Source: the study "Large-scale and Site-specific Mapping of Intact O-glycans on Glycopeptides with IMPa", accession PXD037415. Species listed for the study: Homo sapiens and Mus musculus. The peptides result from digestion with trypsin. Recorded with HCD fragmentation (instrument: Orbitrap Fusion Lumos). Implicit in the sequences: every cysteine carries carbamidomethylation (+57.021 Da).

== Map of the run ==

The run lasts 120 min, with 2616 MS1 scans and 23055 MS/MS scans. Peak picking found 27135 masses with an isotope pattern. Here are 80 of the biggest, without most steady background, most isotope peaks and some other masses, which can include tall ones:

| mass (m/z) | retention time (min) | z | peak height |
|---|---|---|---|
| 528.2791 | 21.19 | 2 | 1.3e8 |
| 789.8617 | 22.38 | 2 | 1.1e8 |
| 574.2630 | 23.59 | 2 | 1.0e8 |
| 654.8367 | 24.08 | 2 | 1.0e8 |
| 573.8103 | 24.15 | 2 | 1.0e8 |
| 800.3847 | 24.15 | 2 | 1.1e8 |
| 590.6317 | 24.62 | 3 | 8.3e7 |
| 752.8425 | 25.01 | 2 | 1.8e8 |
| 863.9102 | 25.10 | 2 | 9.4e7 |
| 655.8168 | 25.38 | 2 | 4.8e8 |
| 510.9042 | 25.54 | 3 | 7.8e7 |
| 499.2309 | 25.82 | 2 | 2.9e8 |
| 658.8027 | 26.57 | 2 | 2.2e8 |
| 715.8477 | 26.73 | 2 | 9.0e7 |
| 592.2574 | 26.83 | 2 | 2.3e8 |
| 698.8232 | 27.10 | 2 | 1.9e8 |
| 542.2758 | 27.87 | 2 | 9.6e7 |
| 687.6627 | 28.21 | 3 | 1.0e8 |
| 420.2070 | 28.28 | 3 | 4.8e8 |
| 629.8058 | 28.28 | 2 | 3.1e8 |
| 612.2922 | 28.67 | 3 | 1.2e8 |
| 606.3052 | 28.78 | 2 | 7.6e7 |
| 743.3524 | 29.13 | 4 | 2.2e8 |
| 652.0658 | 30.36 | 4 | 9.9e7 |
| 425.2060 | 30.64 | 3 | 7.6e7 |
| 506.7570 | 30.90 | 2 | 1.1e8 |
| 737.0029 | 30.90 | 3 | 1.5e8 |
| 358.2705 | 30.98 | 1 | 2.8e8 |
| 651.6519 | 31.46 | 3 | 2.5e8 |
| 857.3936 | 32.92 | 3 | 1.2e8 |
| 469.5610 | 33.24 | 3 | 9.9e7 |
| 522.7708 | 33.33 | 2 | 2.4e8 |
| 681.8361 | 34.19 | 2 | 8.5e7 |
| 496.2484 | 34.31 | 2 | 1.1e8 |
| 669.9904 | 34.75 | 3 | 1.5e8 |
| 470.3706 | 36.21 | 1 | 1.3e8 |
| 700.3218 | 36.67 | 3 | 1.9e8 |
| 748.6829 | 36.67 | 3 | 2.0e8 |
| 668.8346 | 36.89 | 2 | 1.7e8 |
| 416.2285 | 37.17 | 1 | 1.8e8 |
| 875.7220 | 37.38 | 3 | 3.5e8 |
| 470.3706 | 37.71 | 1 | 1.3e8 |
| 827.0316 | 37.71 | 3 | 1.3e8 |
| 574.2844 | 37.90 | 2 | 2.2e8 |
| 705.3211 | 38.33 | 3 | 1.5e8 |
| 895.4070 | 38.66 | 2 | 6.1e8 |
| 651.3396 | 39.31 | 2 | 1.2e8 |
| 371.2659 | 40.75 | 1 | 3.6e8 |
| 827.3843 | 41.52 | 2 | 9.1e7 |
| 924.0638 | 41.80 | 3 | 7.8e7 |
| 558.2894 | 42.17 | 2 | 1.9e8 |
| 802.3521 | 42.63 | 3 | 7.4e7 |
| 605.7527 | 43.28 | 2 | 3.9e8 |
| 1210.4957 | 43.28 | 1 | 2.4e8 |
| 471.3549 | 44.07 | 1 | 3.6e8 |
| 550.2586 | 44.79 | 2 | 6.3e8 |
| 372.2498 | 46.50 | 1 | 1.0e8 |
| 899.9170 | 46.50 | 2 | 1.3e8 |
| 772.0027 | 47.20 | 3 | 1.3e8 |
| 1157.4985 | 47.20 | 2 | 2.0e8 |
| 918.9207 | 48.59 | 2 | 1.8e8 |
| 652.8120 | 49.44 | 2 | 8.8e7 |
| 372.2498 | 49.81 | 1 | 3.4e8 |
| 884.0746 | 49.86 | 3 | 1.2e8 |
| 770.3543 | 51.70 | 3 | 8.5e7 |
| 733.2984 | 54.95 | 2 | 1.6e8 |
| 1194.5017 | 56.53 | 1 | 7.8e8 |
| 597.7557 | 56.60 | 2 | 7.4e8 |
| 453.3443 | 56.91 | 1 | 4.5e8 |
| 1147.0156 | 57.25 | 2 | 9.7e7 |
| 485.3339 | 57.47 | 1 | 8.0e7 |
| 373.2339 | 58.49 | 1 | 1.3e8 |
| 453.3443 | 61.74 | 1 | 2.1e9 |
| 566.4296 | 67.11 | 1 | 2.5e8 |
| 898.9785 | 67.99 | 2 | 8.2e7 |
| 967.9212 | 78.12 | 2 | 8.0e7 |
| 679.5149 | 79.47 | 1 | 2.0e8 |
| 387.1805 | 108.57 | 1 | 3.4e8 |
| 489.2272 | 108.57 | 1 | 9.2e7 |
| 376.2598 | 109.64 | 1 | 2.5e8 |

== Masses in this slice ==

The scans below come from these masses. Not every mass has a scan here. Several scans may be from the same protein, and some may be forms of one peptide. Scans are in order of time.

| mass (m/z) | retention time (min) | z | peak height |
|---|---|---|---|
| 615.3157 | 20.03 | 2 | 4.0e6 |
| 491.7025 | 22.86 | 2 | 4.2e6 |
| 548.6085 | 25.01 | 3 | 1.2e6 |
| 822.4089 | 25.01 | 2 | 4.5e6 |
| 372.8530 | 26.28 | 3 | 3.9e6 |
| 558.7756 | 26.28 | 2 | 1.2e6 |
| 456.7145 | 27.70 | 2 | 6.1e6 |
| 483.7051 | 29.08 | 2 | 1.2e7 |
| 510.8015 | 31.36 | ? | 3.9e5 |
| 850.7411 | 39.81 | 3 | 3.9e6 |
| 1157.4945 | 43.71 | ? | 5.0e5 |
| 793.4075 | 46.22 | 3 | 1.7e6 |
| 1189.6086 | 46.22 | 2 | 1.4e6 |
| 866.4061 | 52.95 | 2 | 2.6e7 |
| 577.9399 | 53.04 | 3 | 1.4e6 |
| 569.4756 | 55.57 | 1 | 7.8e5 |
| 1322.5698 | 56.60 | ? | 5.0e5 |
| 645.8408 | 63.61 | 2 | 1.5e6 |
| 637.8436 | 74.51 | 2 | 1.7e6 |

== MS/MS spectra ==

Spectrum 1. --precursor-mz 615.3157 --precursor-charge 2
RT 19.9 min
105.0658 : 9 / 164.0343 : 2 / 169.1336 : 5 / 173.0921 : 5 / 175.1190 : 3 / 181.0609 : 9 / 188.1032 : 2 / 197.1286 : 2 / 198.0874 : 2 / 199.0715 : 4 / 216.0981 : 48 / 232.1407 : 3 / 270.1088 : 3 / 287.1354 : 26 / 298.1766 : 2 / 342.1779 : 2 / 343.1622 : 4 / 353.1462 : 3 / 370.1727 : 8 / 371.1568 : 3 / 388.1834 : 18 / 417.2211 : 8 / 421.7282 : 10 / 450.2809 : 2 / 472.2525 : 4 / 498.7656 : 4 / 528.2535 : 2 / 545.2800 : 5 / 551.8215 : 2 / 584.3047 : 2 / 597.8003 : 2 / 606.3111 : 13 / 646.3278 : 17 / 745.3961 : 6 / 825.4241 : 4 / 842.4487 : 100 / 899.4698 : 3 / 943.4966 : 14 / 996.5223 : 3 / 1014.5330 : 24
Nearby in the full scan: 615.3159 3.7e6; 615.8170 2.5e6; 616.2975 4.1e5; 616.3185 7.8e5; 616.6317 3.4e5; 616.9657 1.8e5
Peak identities:
169.1336: internal PV-CO
173.0921: internal AT
175.1190: y(1)
188.1032: a(2)
197.1286: internal PV
198.0874: b(2)-H2O
199.0715: b(2)-NH3
216.0981: b(2)
232.1407: y(2)
270.1088: b(3)-NH3
287.1354: b(3)
298.1766: internal TPV
370.1727: b(4)-H2O
371.1568: b(4)-NH3
388.1834: b(4)
417.2211: y(4)
421.7282: y(8)++
472.2525: y(9)++
498.7656: y(10)-H2O++
528.2535: y(5)-NH3
545.2800: y(5)
584.3047: b(6)
606.3111: p-H2O++
646.3278: y(6)
745.3961: y(7)
825.4241: y(8)-NH3
842.4487: y(8)
943.4966: y(9)
996.5223: y(10)-H2O
1014.5330: y(10)
Top hit: SQATPVTQGQGR, 99%
Protein: Synapsin-1 (Syn1, O88935, Mus musculus)

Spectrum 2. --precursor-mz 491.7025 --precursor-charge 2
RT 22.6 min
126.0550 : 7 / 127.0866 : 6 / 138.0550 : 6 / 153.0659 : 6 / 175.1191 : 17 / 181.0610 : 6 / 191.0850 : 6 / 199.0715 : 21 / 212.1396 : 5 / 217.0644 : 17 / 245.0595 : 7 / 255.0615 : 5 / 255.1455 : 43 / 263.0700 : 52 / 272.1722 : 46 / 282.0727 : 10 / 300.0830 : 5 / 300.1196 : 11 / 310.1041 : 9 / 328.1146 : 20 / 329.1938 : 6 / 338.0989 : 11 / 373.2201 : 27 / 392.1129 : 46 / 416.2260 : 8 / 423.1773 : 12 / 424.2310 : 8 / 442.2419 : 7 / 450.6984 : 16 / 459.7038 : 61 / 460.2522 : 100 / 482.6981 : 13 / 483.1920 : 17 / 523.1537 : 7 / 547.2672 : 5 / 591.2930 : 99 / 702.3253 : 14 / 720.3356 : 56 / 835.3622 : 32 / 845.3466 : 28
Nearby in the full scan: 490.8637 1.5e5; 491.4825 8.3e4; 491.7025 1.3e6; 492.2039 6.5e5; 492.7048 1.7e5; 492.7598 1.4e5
Peak identities:
175.1191: y(1)
199.0715: b(2)-CH4SO
245.0595: b(2)-H2O
255.1455: y(2)-NH3
263.0700: b(2)
272.1722: y(2)
328.1146: b(3)-CH4SO
373.2201: y(3)
392.1129: b(3)
442.2419: y(4)-H2O
459.7038: p-CH4SO++
460.2522: y(4)
482.6981: p-H2O++
483.1920: p-NH3++
523.1537: b(4)
591.2930: y(5)
702.3253: y(6)-H2O
720.3356: y(6)
835.3622: y(7)
Top hit: M[Oxidation]DEMSTPR, 99%
Protein: Microtubule-associated protein 1B (MAP1B, P46821, Homo sapiens)

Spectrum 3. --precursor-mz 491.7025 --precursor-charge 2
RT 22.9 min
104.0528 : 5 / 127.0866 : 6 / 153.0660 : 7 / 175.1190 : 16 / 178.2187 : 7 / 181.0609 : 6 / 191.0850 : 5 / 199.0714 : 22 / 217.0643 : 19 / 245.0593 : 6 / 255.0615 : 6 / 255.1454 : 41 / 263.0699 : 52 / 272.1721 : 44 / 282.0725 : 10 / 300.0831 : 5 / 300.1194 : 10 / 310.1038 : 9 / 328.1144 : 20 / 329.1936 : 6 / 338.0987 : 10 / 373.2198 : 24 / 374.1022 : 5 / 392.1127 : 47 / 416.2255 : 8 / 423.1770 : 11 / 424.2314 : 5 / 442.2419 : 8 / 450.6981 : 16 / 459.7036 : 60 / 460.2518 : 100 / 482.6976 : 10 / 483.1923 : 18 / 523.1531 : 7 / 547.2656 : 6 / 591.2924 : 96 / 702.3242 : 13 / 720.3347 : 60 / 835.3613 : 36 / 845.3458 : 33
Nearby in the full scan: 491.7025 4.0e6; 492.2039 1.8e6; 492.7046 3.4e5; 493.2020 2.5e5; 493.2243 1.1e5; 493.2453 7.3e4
Same precursor as scan 2 and at about the same time. Recurring here: scan 2's b(4), y(1), y(2), y(3), y(4), y(5), y(6) and y(7).
Peak identities:
104.0528: imm M
175.1190: y(1)
199.0714: b(2)-CH4SO
245.0593: b(2)-H2O
255.1454: y(2)-NH3
263.0699: b(2)
272.1721: y(2)
328.1144: b(3)-CH4SO
373.2198: y(3)
374.1022: b(3)-H2O
392.1127: b(3)
442.2419: y(4)-H2O
459.7036: p-CH4SO++
460.2518: y(4)
482.6976: p-H2O++
483.1923: p-NH3++
523.1531: b(4)
591.2924: y(5)
702.3242: y(6)-H2O
720.3347: y(6)
835.3613: y(7)
Top hit: M[Oxidation]DEMSTPR, 99%
Protein: Microtubule-associated protein 1B (MAP1B, P46821, Homo sapiens)

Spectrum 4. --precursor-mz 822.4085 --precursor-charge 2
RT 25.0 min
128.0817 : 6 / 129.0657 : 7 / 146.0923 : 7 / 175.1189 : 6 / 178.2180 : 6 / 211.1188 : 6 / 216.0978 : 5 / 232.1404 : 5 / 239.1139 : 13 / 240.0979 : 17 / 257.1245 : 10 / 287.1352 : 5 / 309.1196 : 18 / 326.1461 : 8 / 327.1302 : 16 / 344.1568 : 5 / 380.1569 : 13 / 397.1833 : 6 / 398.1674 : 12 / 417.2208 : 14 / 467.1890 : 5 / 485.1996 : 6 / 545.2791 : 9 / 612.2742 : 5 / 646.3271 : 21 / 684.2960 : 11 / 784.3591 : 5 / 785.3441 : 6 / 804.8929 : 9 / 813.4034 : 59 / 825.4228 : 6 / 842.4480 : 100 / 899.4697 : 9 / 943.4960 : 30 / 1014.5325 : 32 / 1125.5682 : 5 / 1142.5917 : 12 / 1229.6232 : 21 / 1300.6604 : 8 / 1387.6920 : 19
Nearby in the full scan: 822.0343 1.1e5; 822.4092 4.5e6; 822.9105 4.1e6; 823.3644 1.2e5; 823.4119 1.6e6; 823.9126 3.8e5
Relative to scan 1, this peptide measures about 414.19 Da heavier. The peaks in common include scan 1's y(1), y(2), y(4), y(5), y(6), y(8), y(9) and y(10).
Peak identities:
175.1189: y(1)
216.0978: internal QS
232.1404: y(2)
239.1139: b(2)-H2O
240.0979: b(2)-NH3
257.1245: b(2)
287.1352: internal QSA
326.1461: b(3)-H2O
327.1302: b(3)-NH3
344.1568: b(3)
397.1833: b(4)-H2O
398.1674: b(4)-NH3
417.2208: y(4)
485.1996: b(5)-NH3
545.2791: y(5)
612.2742: b(6)-H2O
646.3271: y(6)
684.2960: b(7)-NH3
784.3591: b(8)-H2O
785.3441: b(8)-NH3
813.4034: p-H2O++
825.4228: y(8)-NH3
842.4480: y(8)
943.4960: y(9)
1014.5325: y(10)
1125.5682: y(11)-NH3
1142.5917: y(11)
1229.6232: y(12)
1300.6604: y(13)
1387.6920: y(14)
Top hit: QQSASQATPVTQGQGR, 99%
Protein: Synapsin-1 (Syn1, O88935, Mus musculus)

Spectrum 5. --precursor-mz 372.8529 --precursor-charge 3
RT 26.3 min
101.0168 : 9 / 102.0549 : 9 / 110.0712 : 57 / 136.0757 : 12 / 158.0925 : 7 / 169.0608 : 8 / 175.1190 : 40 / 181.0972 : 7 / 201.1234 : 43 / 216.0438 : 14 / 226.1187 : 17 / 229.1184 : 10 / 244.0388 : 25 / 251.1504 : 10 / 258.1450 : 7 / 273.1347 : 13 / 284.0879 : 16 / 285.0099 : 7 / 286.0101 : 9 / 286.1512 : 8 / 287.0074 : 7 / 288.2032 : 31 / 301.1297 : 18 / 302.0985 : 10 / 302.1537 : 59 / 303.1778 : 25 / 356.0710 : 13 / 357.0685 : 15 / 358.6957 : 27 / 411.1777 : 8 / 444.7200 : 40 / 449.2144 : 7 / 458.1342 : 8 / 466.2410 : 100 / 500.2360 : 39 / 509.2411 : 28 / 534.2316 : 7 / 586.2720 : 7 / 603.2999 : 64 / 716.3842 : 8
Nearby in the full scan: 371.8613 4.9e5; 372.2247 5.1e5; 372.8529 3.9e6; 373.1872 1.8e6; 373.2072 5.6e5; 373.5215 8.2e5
Peak identities:
102.0549: imm E
110.0712: imm H
136.0757: imm Y
158.0925: y(1)-NH3
175.1190: y(1)
201.1234: a(2)
229.1184: b(2)
251.1504: internal IH
258.1450: a(3)
273.1347: internal HY-CO
284.0879: internal EGD-H2O
286.1512: y(2)-NH3
301.1297: internal HY
302.0985: internal EGD
302.1537: y(4)++
303.1778: y(2)
358.6957: y(5)++
444.7200: y(7)++
449.2144: y(3)-NH3
466.2410: y(3)
500.2360: y(8)-H2O++
509.2411: y(8)++
586.2720: y(4)-NH3
603.2999: y(4)
716.3842: y(5)
Top hit: VEGDIHYQR, 99%
Protein: Vesicular inhibitory amino acid transporter (Slc32a1, O35633, Mus musculus)

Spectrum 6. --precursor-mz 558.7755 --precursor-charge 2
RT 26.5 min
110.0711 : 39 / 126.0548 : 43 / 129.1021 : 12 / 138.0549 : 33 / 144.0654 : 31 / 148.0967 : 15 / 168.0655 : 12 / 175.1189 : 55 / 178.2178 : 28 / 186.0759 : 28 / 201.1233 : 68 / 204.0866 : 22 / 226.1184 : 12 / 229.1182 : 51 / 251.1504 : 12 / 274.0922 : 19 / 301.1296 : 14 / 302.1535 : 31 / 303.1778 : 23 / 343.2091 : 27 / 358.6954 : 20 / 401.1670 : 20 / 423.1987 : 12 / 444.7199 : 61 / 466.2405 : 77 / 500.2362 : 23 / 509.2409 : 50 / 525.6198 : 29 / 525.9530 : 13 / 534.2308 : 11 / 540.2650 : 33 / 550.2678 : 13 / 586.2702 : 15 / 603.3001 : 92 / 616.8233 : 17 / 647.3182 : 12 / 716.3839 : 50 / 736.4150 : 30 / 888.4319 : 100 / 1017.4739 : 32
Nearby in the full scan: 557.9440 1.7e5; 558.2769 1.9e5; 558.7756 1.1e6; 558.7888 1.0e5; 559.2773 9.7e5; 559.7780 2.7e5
Same neutral mass as scan 5, at another charge and at about the same time. Shared peaks include that scan's y(2), y(3), y(4), y(4)++, y(5), y(5)++, y(7)++ and y(8)++.
Peak identities:
110.0711: imm H
175.1189: y(1)
201.1233: a(2)
229.1182: b(2)
251.1504: internal IH
301.1296: internal HY
302.1535: y(4)++
303.1778: y(2)
358.6954: y(5)++
401.1670: b(4)
423.1987: internal GDIH
444.7199: y(7)++
466.2405: y(3)
500.2362: y(8)-H2O++
509.2409: y(8)++
586.2702: y(4)-NH3
603.3001: y(4)
716.3839: y(5)
888.4319: y(7)
1017.4739: y(8)
Top hit: VEGDIHYQR, 99%
Protein: Vesicular inhibitory amino acid transporter (Slc32a1, O35633, Mus musculus)

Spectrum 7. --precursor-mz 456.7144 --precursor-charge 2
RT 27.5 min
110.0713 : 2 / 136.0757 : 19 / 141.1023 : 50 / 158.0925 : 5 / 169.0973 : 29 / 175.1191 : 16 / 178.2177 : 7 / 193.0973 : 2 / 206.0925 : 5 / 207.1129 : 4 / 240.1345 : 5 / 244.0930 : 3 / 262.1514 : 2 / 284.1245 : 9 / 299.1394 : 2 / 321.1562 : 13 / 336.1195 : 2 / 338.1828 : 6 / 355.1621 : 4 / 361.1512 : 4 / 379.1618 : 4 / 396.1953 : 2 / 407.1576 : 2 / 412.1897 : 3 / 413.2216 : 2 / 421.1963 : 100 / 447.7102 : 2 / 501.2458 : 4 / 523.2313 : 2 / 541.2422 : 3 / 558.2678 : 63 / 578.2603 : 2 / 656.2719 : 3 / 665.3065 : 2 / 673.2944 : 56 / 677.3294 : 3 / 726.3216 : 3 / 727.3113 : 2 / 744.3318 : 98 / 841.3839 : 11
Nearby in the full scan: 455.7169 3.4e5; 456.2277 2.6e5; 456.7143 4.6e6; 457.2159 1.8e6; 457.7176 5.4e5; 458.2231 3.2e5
Peak identities:
136.0757: imm Y
141.1023: a(2)
158.0925: y(1)-NH3
169.0973: b(2)
175.1191: y(1)
240.1345: b(3)
244.0930: internal ADG
284.1245: internal PAD
321.1562: y(2)-NH3
336.1195: internal DGY
338.1828: y(2)
355.1621: b(4)
407.1576: internal ADGY
421.1963: y(7)++
447.7102: p-H2O++
501.2458: y(3)
541.2422: y(4)-NH3
558.2678: y(4)
656.2719: y(5)-NH3
673.2944: y(5)
726.3216: y(6)-H2O
727.3113: y(6)-NH3
744.3318: y(6)
841.3839: y(7)
Top hit: APADGYYR, 99%
Protein: Synaptic vesicle glycoprotein 2A (Sv2a, Q9JIS5, Mus musculus)

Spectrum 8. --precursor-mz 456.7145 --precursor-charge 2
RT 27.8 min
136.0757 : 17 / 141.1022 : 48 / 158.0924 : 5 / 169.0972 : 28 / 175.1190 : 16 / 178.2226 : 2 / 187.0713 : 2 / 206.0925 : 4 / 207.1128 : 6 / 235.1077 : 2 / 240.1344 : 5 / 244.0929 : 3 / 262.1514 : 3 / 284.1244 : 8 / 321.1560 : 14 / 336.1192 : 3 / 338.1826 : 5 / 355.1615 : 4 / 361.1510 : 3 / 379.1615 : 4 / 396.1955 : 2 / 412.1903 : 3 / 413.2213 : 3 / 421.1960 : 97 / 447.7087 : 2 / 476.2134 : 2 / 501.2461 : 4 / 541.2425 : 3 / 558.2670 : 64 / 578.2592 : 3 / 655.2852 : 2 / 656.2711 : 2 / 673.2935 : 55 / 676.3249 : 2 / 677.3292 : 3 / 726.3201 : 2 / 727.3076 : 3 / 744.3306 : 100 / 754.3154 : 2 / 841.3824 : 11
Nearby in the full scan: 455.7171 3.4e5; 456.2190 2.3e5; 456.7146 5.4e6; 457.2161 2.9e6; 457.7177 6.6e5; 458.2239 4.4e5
Same precursor as scan 7 and at about the same time. The peaks in common include that scan's y(1), y(2), y(3), y(4), y(5), y(6), y(7) and y(7)++.
Peak identities:
136.0757: imm Y
141.1022: a(2)
158.0924: y(1)-NH3
169.0972: b(2)
175.1190: y(1)
187.0713: internal AD
240.1344: b(3)
244.0929: internal ADG
284.1244: internal PAD
321.1560: y(2)-NH3
336.1192: internal DGY
338.1826: y(2)
355.1615: b(4)
421.1960: y(7)++
447.7087: p-H2O++
501.2461: y(3)
541.2425: y(4)-NH3
558.2670: y(4)
655.2852: y(5)-H2O
656.2711: y(5)-NH3
673.2935: y(5)
726.3201: y(6)-H2O
727.3076: y(6)-NH3
744.3306: y(6)
841.3824: y(7)
Top hit: APADGYYR, 99%
Protein: Synaptic vesicle glycoprotein 2A (Sv2a, Q9JIS5, Mus musculus)

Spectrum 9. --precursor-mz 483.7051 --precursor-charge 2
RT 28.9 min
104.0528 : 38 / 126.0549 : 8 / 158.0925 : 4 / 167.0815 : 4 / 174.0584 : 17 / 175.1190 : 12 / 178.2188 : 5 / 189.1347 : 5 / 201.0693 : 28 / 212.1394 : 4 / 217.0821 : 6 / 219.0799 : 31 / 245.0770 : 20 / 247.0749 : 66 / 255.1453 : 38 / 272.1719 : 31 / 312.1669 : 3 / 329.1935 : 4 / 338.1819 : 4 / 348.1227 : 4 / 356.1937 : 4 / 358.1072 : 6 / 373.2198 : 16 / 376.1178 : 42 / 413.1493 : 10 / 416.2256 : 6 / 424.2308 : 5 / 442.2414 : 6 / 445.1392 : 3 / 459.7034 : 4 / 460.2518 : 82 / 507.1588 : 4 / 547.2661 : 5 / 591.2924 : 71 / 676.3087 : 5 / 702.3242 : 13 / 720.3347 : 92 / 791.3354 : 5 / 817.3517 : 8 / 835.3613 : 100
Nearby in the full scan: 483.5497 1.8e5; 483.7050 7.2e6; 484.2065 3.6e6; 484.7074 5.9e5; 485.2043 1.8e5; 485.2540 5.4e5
Relative to scan 2, the neutral mass is about 15.99 Da lighter. The peaks in common include that scan's y(1), y(2), y(3), y(4), y(5), y(6) and y(7). Shifted by that mass: scan 2's b(2) to 247.0749, b(3) to 376.1178, b(4) to 507.1588.
Peak identities:
104.0528: imm M
158.0925: y(1)-NH3
175.1190: y(1)
217.0821: internal DE-CO
219.0799: a(2)
245.0770: internal DE
247.0749: b(2)
255.1453: y(2)-NH3
272.1719: y(2)
348.1227: a(3)
356.1937: y(3)-NH3
358.1072: b(3)-H2O
373.2198: y(3)
376.1178: b(3)
442.2414: y(4)-H2O
460.2518: y(4)
507.1588: b(4)
591.2924: y(5)
702.3242: y(6)-H2O
720.3347: y(6)
817.3517: y(7)-H2O
835.3613: y(7)
Top hit: MDEMSTPR, 99%
Protein: Microtubule-associated protein 1B (MAP1B, P46821, Homo sapiens)

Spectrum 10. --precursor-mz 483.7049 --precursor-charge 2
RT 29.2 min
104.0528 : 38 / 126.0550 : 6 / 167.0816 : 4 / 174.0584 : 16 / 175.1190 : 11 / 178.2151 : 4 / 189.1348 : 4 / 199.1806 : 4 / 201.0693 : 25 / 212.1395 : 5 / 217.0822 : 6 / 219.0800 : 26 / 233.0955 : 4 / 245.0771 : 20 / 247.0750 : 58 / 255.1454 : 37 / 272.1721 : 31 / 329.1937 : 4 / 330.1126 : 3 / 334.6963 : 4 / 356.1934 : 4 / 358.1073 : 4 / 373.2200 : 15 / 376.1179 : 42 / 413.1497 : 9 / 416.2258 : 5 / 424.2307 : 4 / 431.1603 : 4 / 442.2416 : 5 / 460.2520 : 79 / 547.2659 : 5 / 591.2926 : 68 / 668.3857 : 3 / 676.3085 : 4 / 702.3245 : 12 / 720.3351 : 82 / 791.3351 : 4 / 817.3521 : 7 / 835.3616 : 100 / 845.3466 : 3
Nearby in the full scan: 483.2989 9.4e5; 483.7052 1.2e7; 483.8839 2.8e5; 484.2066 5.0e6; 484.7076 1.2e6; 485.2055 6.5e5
The same precursor as scan 9 and at about the same time. The peaks in common include scan 9's b(3), y(1), y(2), y(3), y(4), y(5), y(6) and y(7).
Peak identities:
104.0528: imm M
175.1190: y(1)
217.0822: internal DE-CO
219.0800: a(2)
245.0771: internal DE
247.0750: b(2)
255.1454: y(2)-NH3
272.1721: y(2)
356.1934: y(3)-NH3
358.1073: b(3)-H2O
373.2200: y(3)
376.1179: b(3)
442.2416: y(4)-H2O
460.2520: y(4)
591.2926: y(5)
702.3245: y(6)-H2O
720.3351: y(6)
817.3521: y(7)-H2O
835.3616: y(7)
Top hit: MDEMSTPR, 99%
Protein: Microtubule-associated protein 1B (MAP1B, P46821, Homo sapiens)

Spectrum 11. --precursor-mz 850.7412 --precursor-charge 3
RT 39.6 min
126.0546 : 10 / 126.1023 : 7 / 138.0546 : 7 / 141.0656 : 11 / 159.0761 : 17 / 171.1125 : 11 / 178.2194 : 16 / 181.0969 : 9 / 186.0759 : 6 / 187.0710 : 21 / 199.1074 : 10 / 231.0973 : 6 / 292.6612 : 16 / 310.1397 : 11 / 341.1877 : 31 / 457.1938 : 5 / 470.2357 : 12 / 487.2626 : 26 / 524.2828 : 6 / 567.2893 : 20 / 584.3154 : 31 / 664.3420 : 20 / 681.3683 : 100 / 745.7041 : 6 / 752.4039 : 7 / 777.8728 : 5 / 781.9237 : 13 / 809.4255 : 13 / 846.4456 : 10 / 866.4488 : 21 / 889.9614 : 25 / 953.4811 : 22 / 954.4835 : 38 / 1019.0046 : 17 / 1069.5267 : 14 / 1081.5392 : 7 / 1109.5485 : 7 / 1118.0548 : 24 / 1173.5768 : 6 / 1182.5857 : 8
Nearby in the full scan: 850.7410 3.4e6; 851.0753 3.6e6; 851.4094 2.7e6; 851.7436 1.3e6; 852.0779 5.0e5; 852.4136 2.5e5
Peak identities:
159.0761: a(2)
187.0710: b(2)
866.4488: y(17)-NH3++
1118.0548: y(23)++
1173.5768: y(24)-NH3++
1182.5857: b(13)
Top hit: ADKEAGGGDAGPRETAPTSTYSSPAR with an M+1 precursor, 60%
Protein: Heat shock 70 kDa protein 12A (Hspa12a, Q8K0U4, Mus musculus), if the peptide is right

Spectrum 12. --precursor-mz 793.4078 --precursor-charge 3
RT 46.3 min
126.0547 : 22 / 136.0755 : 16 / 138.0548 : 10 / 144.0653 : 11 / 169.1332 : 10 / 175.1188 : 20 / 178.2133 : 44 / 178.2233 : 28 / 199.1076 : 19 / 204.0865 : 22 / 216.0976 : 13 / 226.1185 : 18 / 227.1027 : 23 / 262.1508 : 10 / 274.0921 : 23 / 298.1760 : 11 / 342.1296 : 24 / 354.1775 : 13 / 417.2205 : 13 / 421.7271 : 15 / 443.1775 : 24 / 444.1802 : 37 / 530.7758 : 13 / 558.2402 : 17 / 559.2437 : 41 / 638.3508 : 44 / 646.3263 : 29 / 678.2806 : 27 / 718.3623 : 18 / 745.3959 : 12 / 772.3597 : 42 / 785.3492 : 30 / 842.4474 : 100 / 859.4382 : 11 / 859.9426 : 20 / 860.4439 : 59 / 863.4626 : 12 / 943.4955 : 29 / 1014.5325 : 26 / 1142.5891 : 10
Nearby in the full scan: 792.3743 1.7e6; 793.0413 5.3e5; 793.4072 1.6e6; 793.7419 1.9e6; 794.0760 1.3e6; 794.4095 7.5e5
Relative to scan 4, the neutral mass is about 734.40 Da heavier. Recurring here: scan 4's y(1), y(4), y(6), y(8), y(9), y(10) and y(11).
Peak identities:
175.1188: y(1)
298.1760: b(3)
354.1775: internal PQQ
417.2205: y(4)
421.7271: y(8)++
638.3508: b(7)
646.3263: y(6)
745.3959: y(7)
842.4474: y(8)
863.4626: b(9)
943.4955: y(9)
1014.5325: y(10)
1142.5891: y(11)
Top hit: LPSPTAAPQQSASQATPVTQGQGR, 90%
Protein: Synapsin-1 (Syn1, O88935, Mus musculus)

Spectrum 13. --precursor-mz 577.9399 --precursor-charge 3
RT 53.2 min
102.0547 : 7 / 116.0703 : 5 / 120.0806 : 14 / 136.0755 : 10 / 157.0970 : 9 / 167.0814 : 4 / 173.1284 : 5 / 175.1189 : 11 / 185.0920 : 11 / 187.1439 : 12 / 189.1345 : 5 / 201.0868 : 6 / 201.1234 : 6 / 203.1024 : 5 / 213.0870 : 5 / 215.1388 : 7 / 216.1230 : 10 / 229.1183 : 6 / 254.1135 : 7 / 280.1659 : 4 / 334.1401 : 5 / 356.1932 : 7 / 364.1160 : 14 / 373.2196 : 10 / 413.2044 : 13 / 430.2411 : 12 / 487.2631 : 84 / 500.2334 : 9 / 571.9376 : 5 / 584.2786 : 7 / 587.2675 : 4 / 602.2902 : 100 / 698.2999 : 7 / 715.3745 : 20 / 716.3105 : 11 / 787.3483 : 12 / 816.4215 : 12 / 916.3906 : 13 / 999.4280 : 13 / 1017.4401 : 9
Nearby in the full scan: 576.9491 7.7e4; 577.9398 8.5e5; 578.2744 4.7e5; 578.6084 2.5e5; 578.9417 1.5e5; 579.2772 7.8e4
Peak identities:
102.0547: imm E
157.0970: a(2)
167.0814: b(2)-H2O
173.1284: internal SL-CO
175.1189: y(1)
185.0920: b(2)
187.1439: internal TL-CO
201.0868: internal EA
201.1234: internal SL
215.1388: internal TL
229.1183: internal LD
254.1135: b(3)-H2O
356.1932: y(3)-NH3
373.2196: y(3)
413.2044: internal PSLD
430.2411: y(4)
487.2631: y(5)
500.2334: b(5)
571.9376: p-H2O+++
584.2786: y(6)-H2O
587.2675: b(6)
602.2902: y(6)
698.2999: b(7)-H2O
715.3745: y(7)
716.3105: b(7)
787.3483: b(8)
816.4215: y(8)
916.3906: b(9)
999.4280: b(10)-H2O
1017.4401: b(10)
Top hit: SPSLDSEAETLDGGPTR, 98%
Protein: Protein bassoon (Bsn, O88737, Mus musculus)

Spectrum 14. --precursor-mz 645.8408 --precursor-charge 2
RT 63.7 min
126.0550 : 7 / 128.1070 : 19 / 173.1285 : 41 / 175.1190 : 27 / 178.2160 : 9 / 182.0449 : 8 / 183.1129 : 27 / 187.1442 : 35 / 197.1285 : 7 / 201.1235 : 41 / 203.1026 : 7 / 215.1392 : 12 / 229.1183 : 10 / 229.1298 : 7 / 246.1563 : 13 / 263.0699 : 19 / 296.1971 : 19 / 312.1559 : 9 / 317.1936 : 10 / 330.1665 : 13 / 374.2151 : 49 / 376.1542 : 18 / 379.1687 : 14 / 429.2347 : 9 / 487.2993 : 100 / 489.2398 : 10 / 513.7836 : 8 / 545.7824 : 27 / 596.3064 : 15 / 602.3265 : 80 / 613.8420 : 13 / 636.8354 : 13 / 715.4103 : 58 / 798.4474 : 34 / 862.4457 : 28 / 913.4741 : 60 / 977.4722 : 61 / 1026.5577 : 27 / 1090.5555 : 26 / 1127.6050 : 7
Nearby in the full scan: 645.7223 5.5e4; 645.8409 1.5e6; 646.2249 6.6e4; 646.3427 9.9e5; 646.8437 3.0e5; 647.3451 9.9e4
Peak identities:
173.1285: a(2)
175.1190: y(1)
183.1129: b(2)-H2O
187.1442: internal TL-CO
197.1285: internal TL-H2O
201.1235: b(2)
215.1392: internal TL
229.1183: internal LD
229.1298: y(2)-NH3
246.1563: y(2)
263.0699: internal DM[Oxidation]
296.1971: b(3)-H2O
312.1559: internal TLD-H2O
317.1936: y(3)
330.1665: internal TLD
374.2151: y(4)
376.1542: internal LDM[Oxidation]
429.2347: b(4)
487.2993: y(5)
489.2398: y(9)++
513.7836: y(10)-CH4SO++
545.7824: y(10)++
596.3064: y(11)++
602.3265: y(6)
613.8420: p-CH4SO++
636.8354: p-H2O++
715.4103: y(7)
798.4474: y(8)-CH4SO
862.4457: y(8)
913.4741: y(9)-CH4SO
977.4722: y(9)
1026.5577: y(10)-CH4SO
1090.5555: y(10)
1127.6050: y(11)-CH4SO
Top hit: VTLDM[Oxidation]LDLGAAR, 99%
Protein: ATP synthase F(1) complex subunit delta, mitochondrial (Atp5f1d, Q9D3D9, Mus musculus)

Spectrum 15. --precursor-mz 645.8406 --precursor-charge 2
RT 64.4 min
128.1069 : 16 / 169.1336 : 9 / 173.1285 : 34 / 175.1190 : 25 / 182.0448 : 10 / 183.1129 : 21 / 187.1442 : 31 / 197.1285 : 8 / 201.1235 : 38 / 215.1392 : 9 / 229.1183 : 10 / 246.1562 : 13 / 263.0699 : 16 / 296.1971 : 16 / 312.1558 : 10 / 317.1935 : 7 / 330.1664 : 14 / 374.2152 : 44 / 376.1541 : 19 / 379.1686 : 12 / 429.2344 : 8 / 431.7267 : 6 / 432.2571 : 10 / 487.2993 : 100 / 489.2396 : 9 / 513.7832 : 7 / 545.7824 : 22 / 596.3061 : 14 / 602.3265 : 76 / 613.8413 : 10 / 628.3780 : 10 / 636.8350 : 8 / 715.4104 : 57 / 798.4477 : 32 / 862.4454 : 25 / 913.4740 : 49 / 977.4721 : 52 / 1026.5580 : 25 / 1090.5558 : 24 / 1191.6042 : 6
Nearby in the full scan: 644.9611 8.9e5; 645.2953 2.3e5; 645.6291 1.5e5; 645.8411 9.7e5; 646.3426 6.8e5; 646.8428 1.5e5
The same precursor as scan 14. Shared peaks include that scan's y(6), y(7), y(8), y(9), y(9)++, y(10), y(10)++ and y(11)++.
Peak identities:
173.1285: a(2)
175.1190: y(1)
183.1129: b(2)-H2O
187.1442: internal TL-CO
197.1285: internal TL-H2O
201.1235: b(2)
215.1392: internal TL
229.1183: internal LD
246.1562: y(2)
263.0699: internal DM[Oxidation]
296.1971: b(3)-H2O
312.1558: internal TLD-H2O
317.1935: y(3)
330.1664: internal TLD
374.2152: y(4)
376.1541: internal LDM[Oxidation]
429.2344: b(4)
431.7267: y(8)++
487.2993: y(5)
489.2396: y(9)++
513.7832: y(10)-CH4SO++
545.7824: y(10)++
596.3061: y(11)++
602.3265: y(6)
613.8413: p-CH4SO++
636.8350: p-H2O++
715.4104: y(7)
798.4477: y(8)-CH4SO
862.4454: y(8)
913.4740: y(9)-CH4SO
977.4721: y(9)
1026.5580: y(10)-CH4SO
1090.5558: y(10)
1191.6042: y(11)
Top hit: VTLDM[Oxidation]LDLGAAR, 99%
Protein: ATP synthase F(1) complex subunit delta, mitochondrial (Atp5f1d, Q9D3D9, Mus musculus)

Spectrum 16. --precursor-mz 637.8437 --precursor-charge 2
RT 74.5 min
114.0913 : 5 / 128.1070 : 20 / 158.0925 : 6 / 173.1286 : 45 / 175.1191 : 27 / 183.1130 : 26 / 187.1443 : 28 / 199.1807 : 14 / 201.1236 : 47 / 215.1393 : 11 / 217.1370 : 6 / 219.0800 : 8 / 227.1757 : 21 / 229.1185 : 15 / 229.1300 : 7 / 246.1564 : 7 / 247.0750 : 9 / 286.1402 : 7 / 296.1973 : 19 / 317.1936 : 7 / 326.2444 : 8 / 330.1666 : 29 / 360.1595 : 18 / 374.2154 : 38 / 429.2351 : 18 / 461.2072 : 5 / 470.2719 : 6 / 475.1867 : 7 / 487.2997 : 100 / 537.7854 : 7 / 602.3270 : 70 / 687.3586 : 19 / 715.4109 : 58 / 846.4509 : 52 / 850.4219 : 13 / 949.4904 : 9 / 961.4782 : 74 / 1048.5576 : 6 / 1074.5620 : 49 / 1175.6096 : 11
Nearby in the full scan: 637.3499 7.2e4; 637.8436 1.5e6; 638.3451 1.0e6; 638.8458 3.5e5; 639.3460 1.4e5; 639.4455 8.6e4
Relative to scan 15, the neutral mass is about 15.99 Da lighter. Recurring here: scan 15's b(4), y(1), y(2), y(3), y(4), y(5), y(6) and y(7). Shifted by that mass, divided by the ion's charge: that scan's y(8) to 846.4509, y(9) to 961.4782, y(10) to 1074.5620, y(10)++ to 537.7854, y(11) to 1175.6096.
Peak identities:
158.0925: y(1)-NH3
173.1286: a(2)
175.1191: y(1)
183.1130: b(2)-H2O
187.1443: internal TL-CO
201.1236: b(2)
215.1393: internal TL
219.0800: internal DM-CO
229.1185: internal LD
229.1300: y(2)-NH3
246.1564: y(2)
247.0750: internal DM
286.1402: internal DLG
296.1973: b(3)-H2O
317.1936: y(3)
330.1666: internal TLD
360.1595: internal LDM
374.2154: y(4)
429.2351: b(4)
461.2072: internal TLDM
470.2719: y(5)-NH3
475.1867: internal DMLD
487.2997: y(5)
537.7854: y(10)++
602.3270: y(6)
715.4109: y(7)
846.4509: y(8)
961.4782: y(9)
1074.5620: y(10)
1175.6096: y(11)
Top hit: VTLDMLDLGAAR, 99%
Protein: ATP synthase F(1) complex subunit delta, mitochondrial (Atp5f1d, Q9D3D9, Mus musculus)

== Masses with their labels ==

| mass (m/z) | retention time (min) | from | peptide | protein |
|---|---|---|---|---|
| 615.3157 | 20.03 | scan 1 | SQATPVTQGQGR | Syn1 |
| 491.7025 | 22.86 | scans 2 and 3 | M[Oxidation]DEMSTPR | MAP1B |
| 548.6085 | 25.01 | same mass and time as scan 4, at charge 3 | QQSASQATPVTQGQGR | Syn1 |
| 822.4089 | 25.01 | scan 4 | QQSASQATPVTQGQGR | Syn1 |
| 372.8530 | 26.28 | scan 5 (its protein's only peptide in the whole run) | VEGDIHYQR | Slc32a1 (rests on one peptide) |
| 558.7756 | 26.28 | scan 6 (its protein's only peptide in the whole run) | VEGDIHYQR | Slc32a1 (rests on one peptide) |
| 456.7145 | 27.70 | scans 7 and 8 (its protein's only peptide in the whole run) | APADGYYR | Sv2a (rests on one peptide) |
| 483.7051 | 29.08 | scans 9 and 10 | MDEMSTPR | MAP1B |
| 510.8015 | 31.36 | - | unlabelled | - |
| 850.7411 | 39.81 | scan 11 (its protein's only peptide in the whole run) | ADKEAGGGDAGPRETAPTSTYSSPAR with an M+1 precursor (uncertain) | Hspa12a, if the peptide is right (rests on one peptide) |
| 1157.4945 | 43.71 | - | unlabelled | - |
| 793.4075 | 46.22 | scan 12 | LPSPTAAPQQSASQATPVTQGQGR | Syn1 |
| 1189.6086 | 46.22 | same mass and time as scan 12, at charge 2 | LPSPTAAPQQSASQATPVTQGQGR | Syn1 |
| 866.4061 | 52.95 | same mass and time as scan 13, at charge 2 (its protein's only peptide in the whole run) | SPSLDSEAETLDGGPTR | Bsn (rests on one peptide) |
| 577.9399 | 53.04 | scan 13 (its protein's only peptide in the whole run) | SPSLDSEAETLDGGPTR | Bsn (rests on one peptide) |
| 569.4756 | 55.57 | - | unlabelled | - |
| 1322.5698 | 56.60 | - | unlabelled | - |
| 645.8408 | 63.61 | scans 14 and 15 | VTLDM[Oxidation]LDLGAAR | Atp5f1d |
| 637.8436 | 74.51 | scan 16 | VTLDMLDLGAAR | Atp5f1d |

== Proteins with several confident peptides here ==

- Scans 1, 4 and 12: 3 peptides of Synapsin-1 (Syn1, O88935, Mus musculus). These scans cover residues 508-531 of its 706 residues.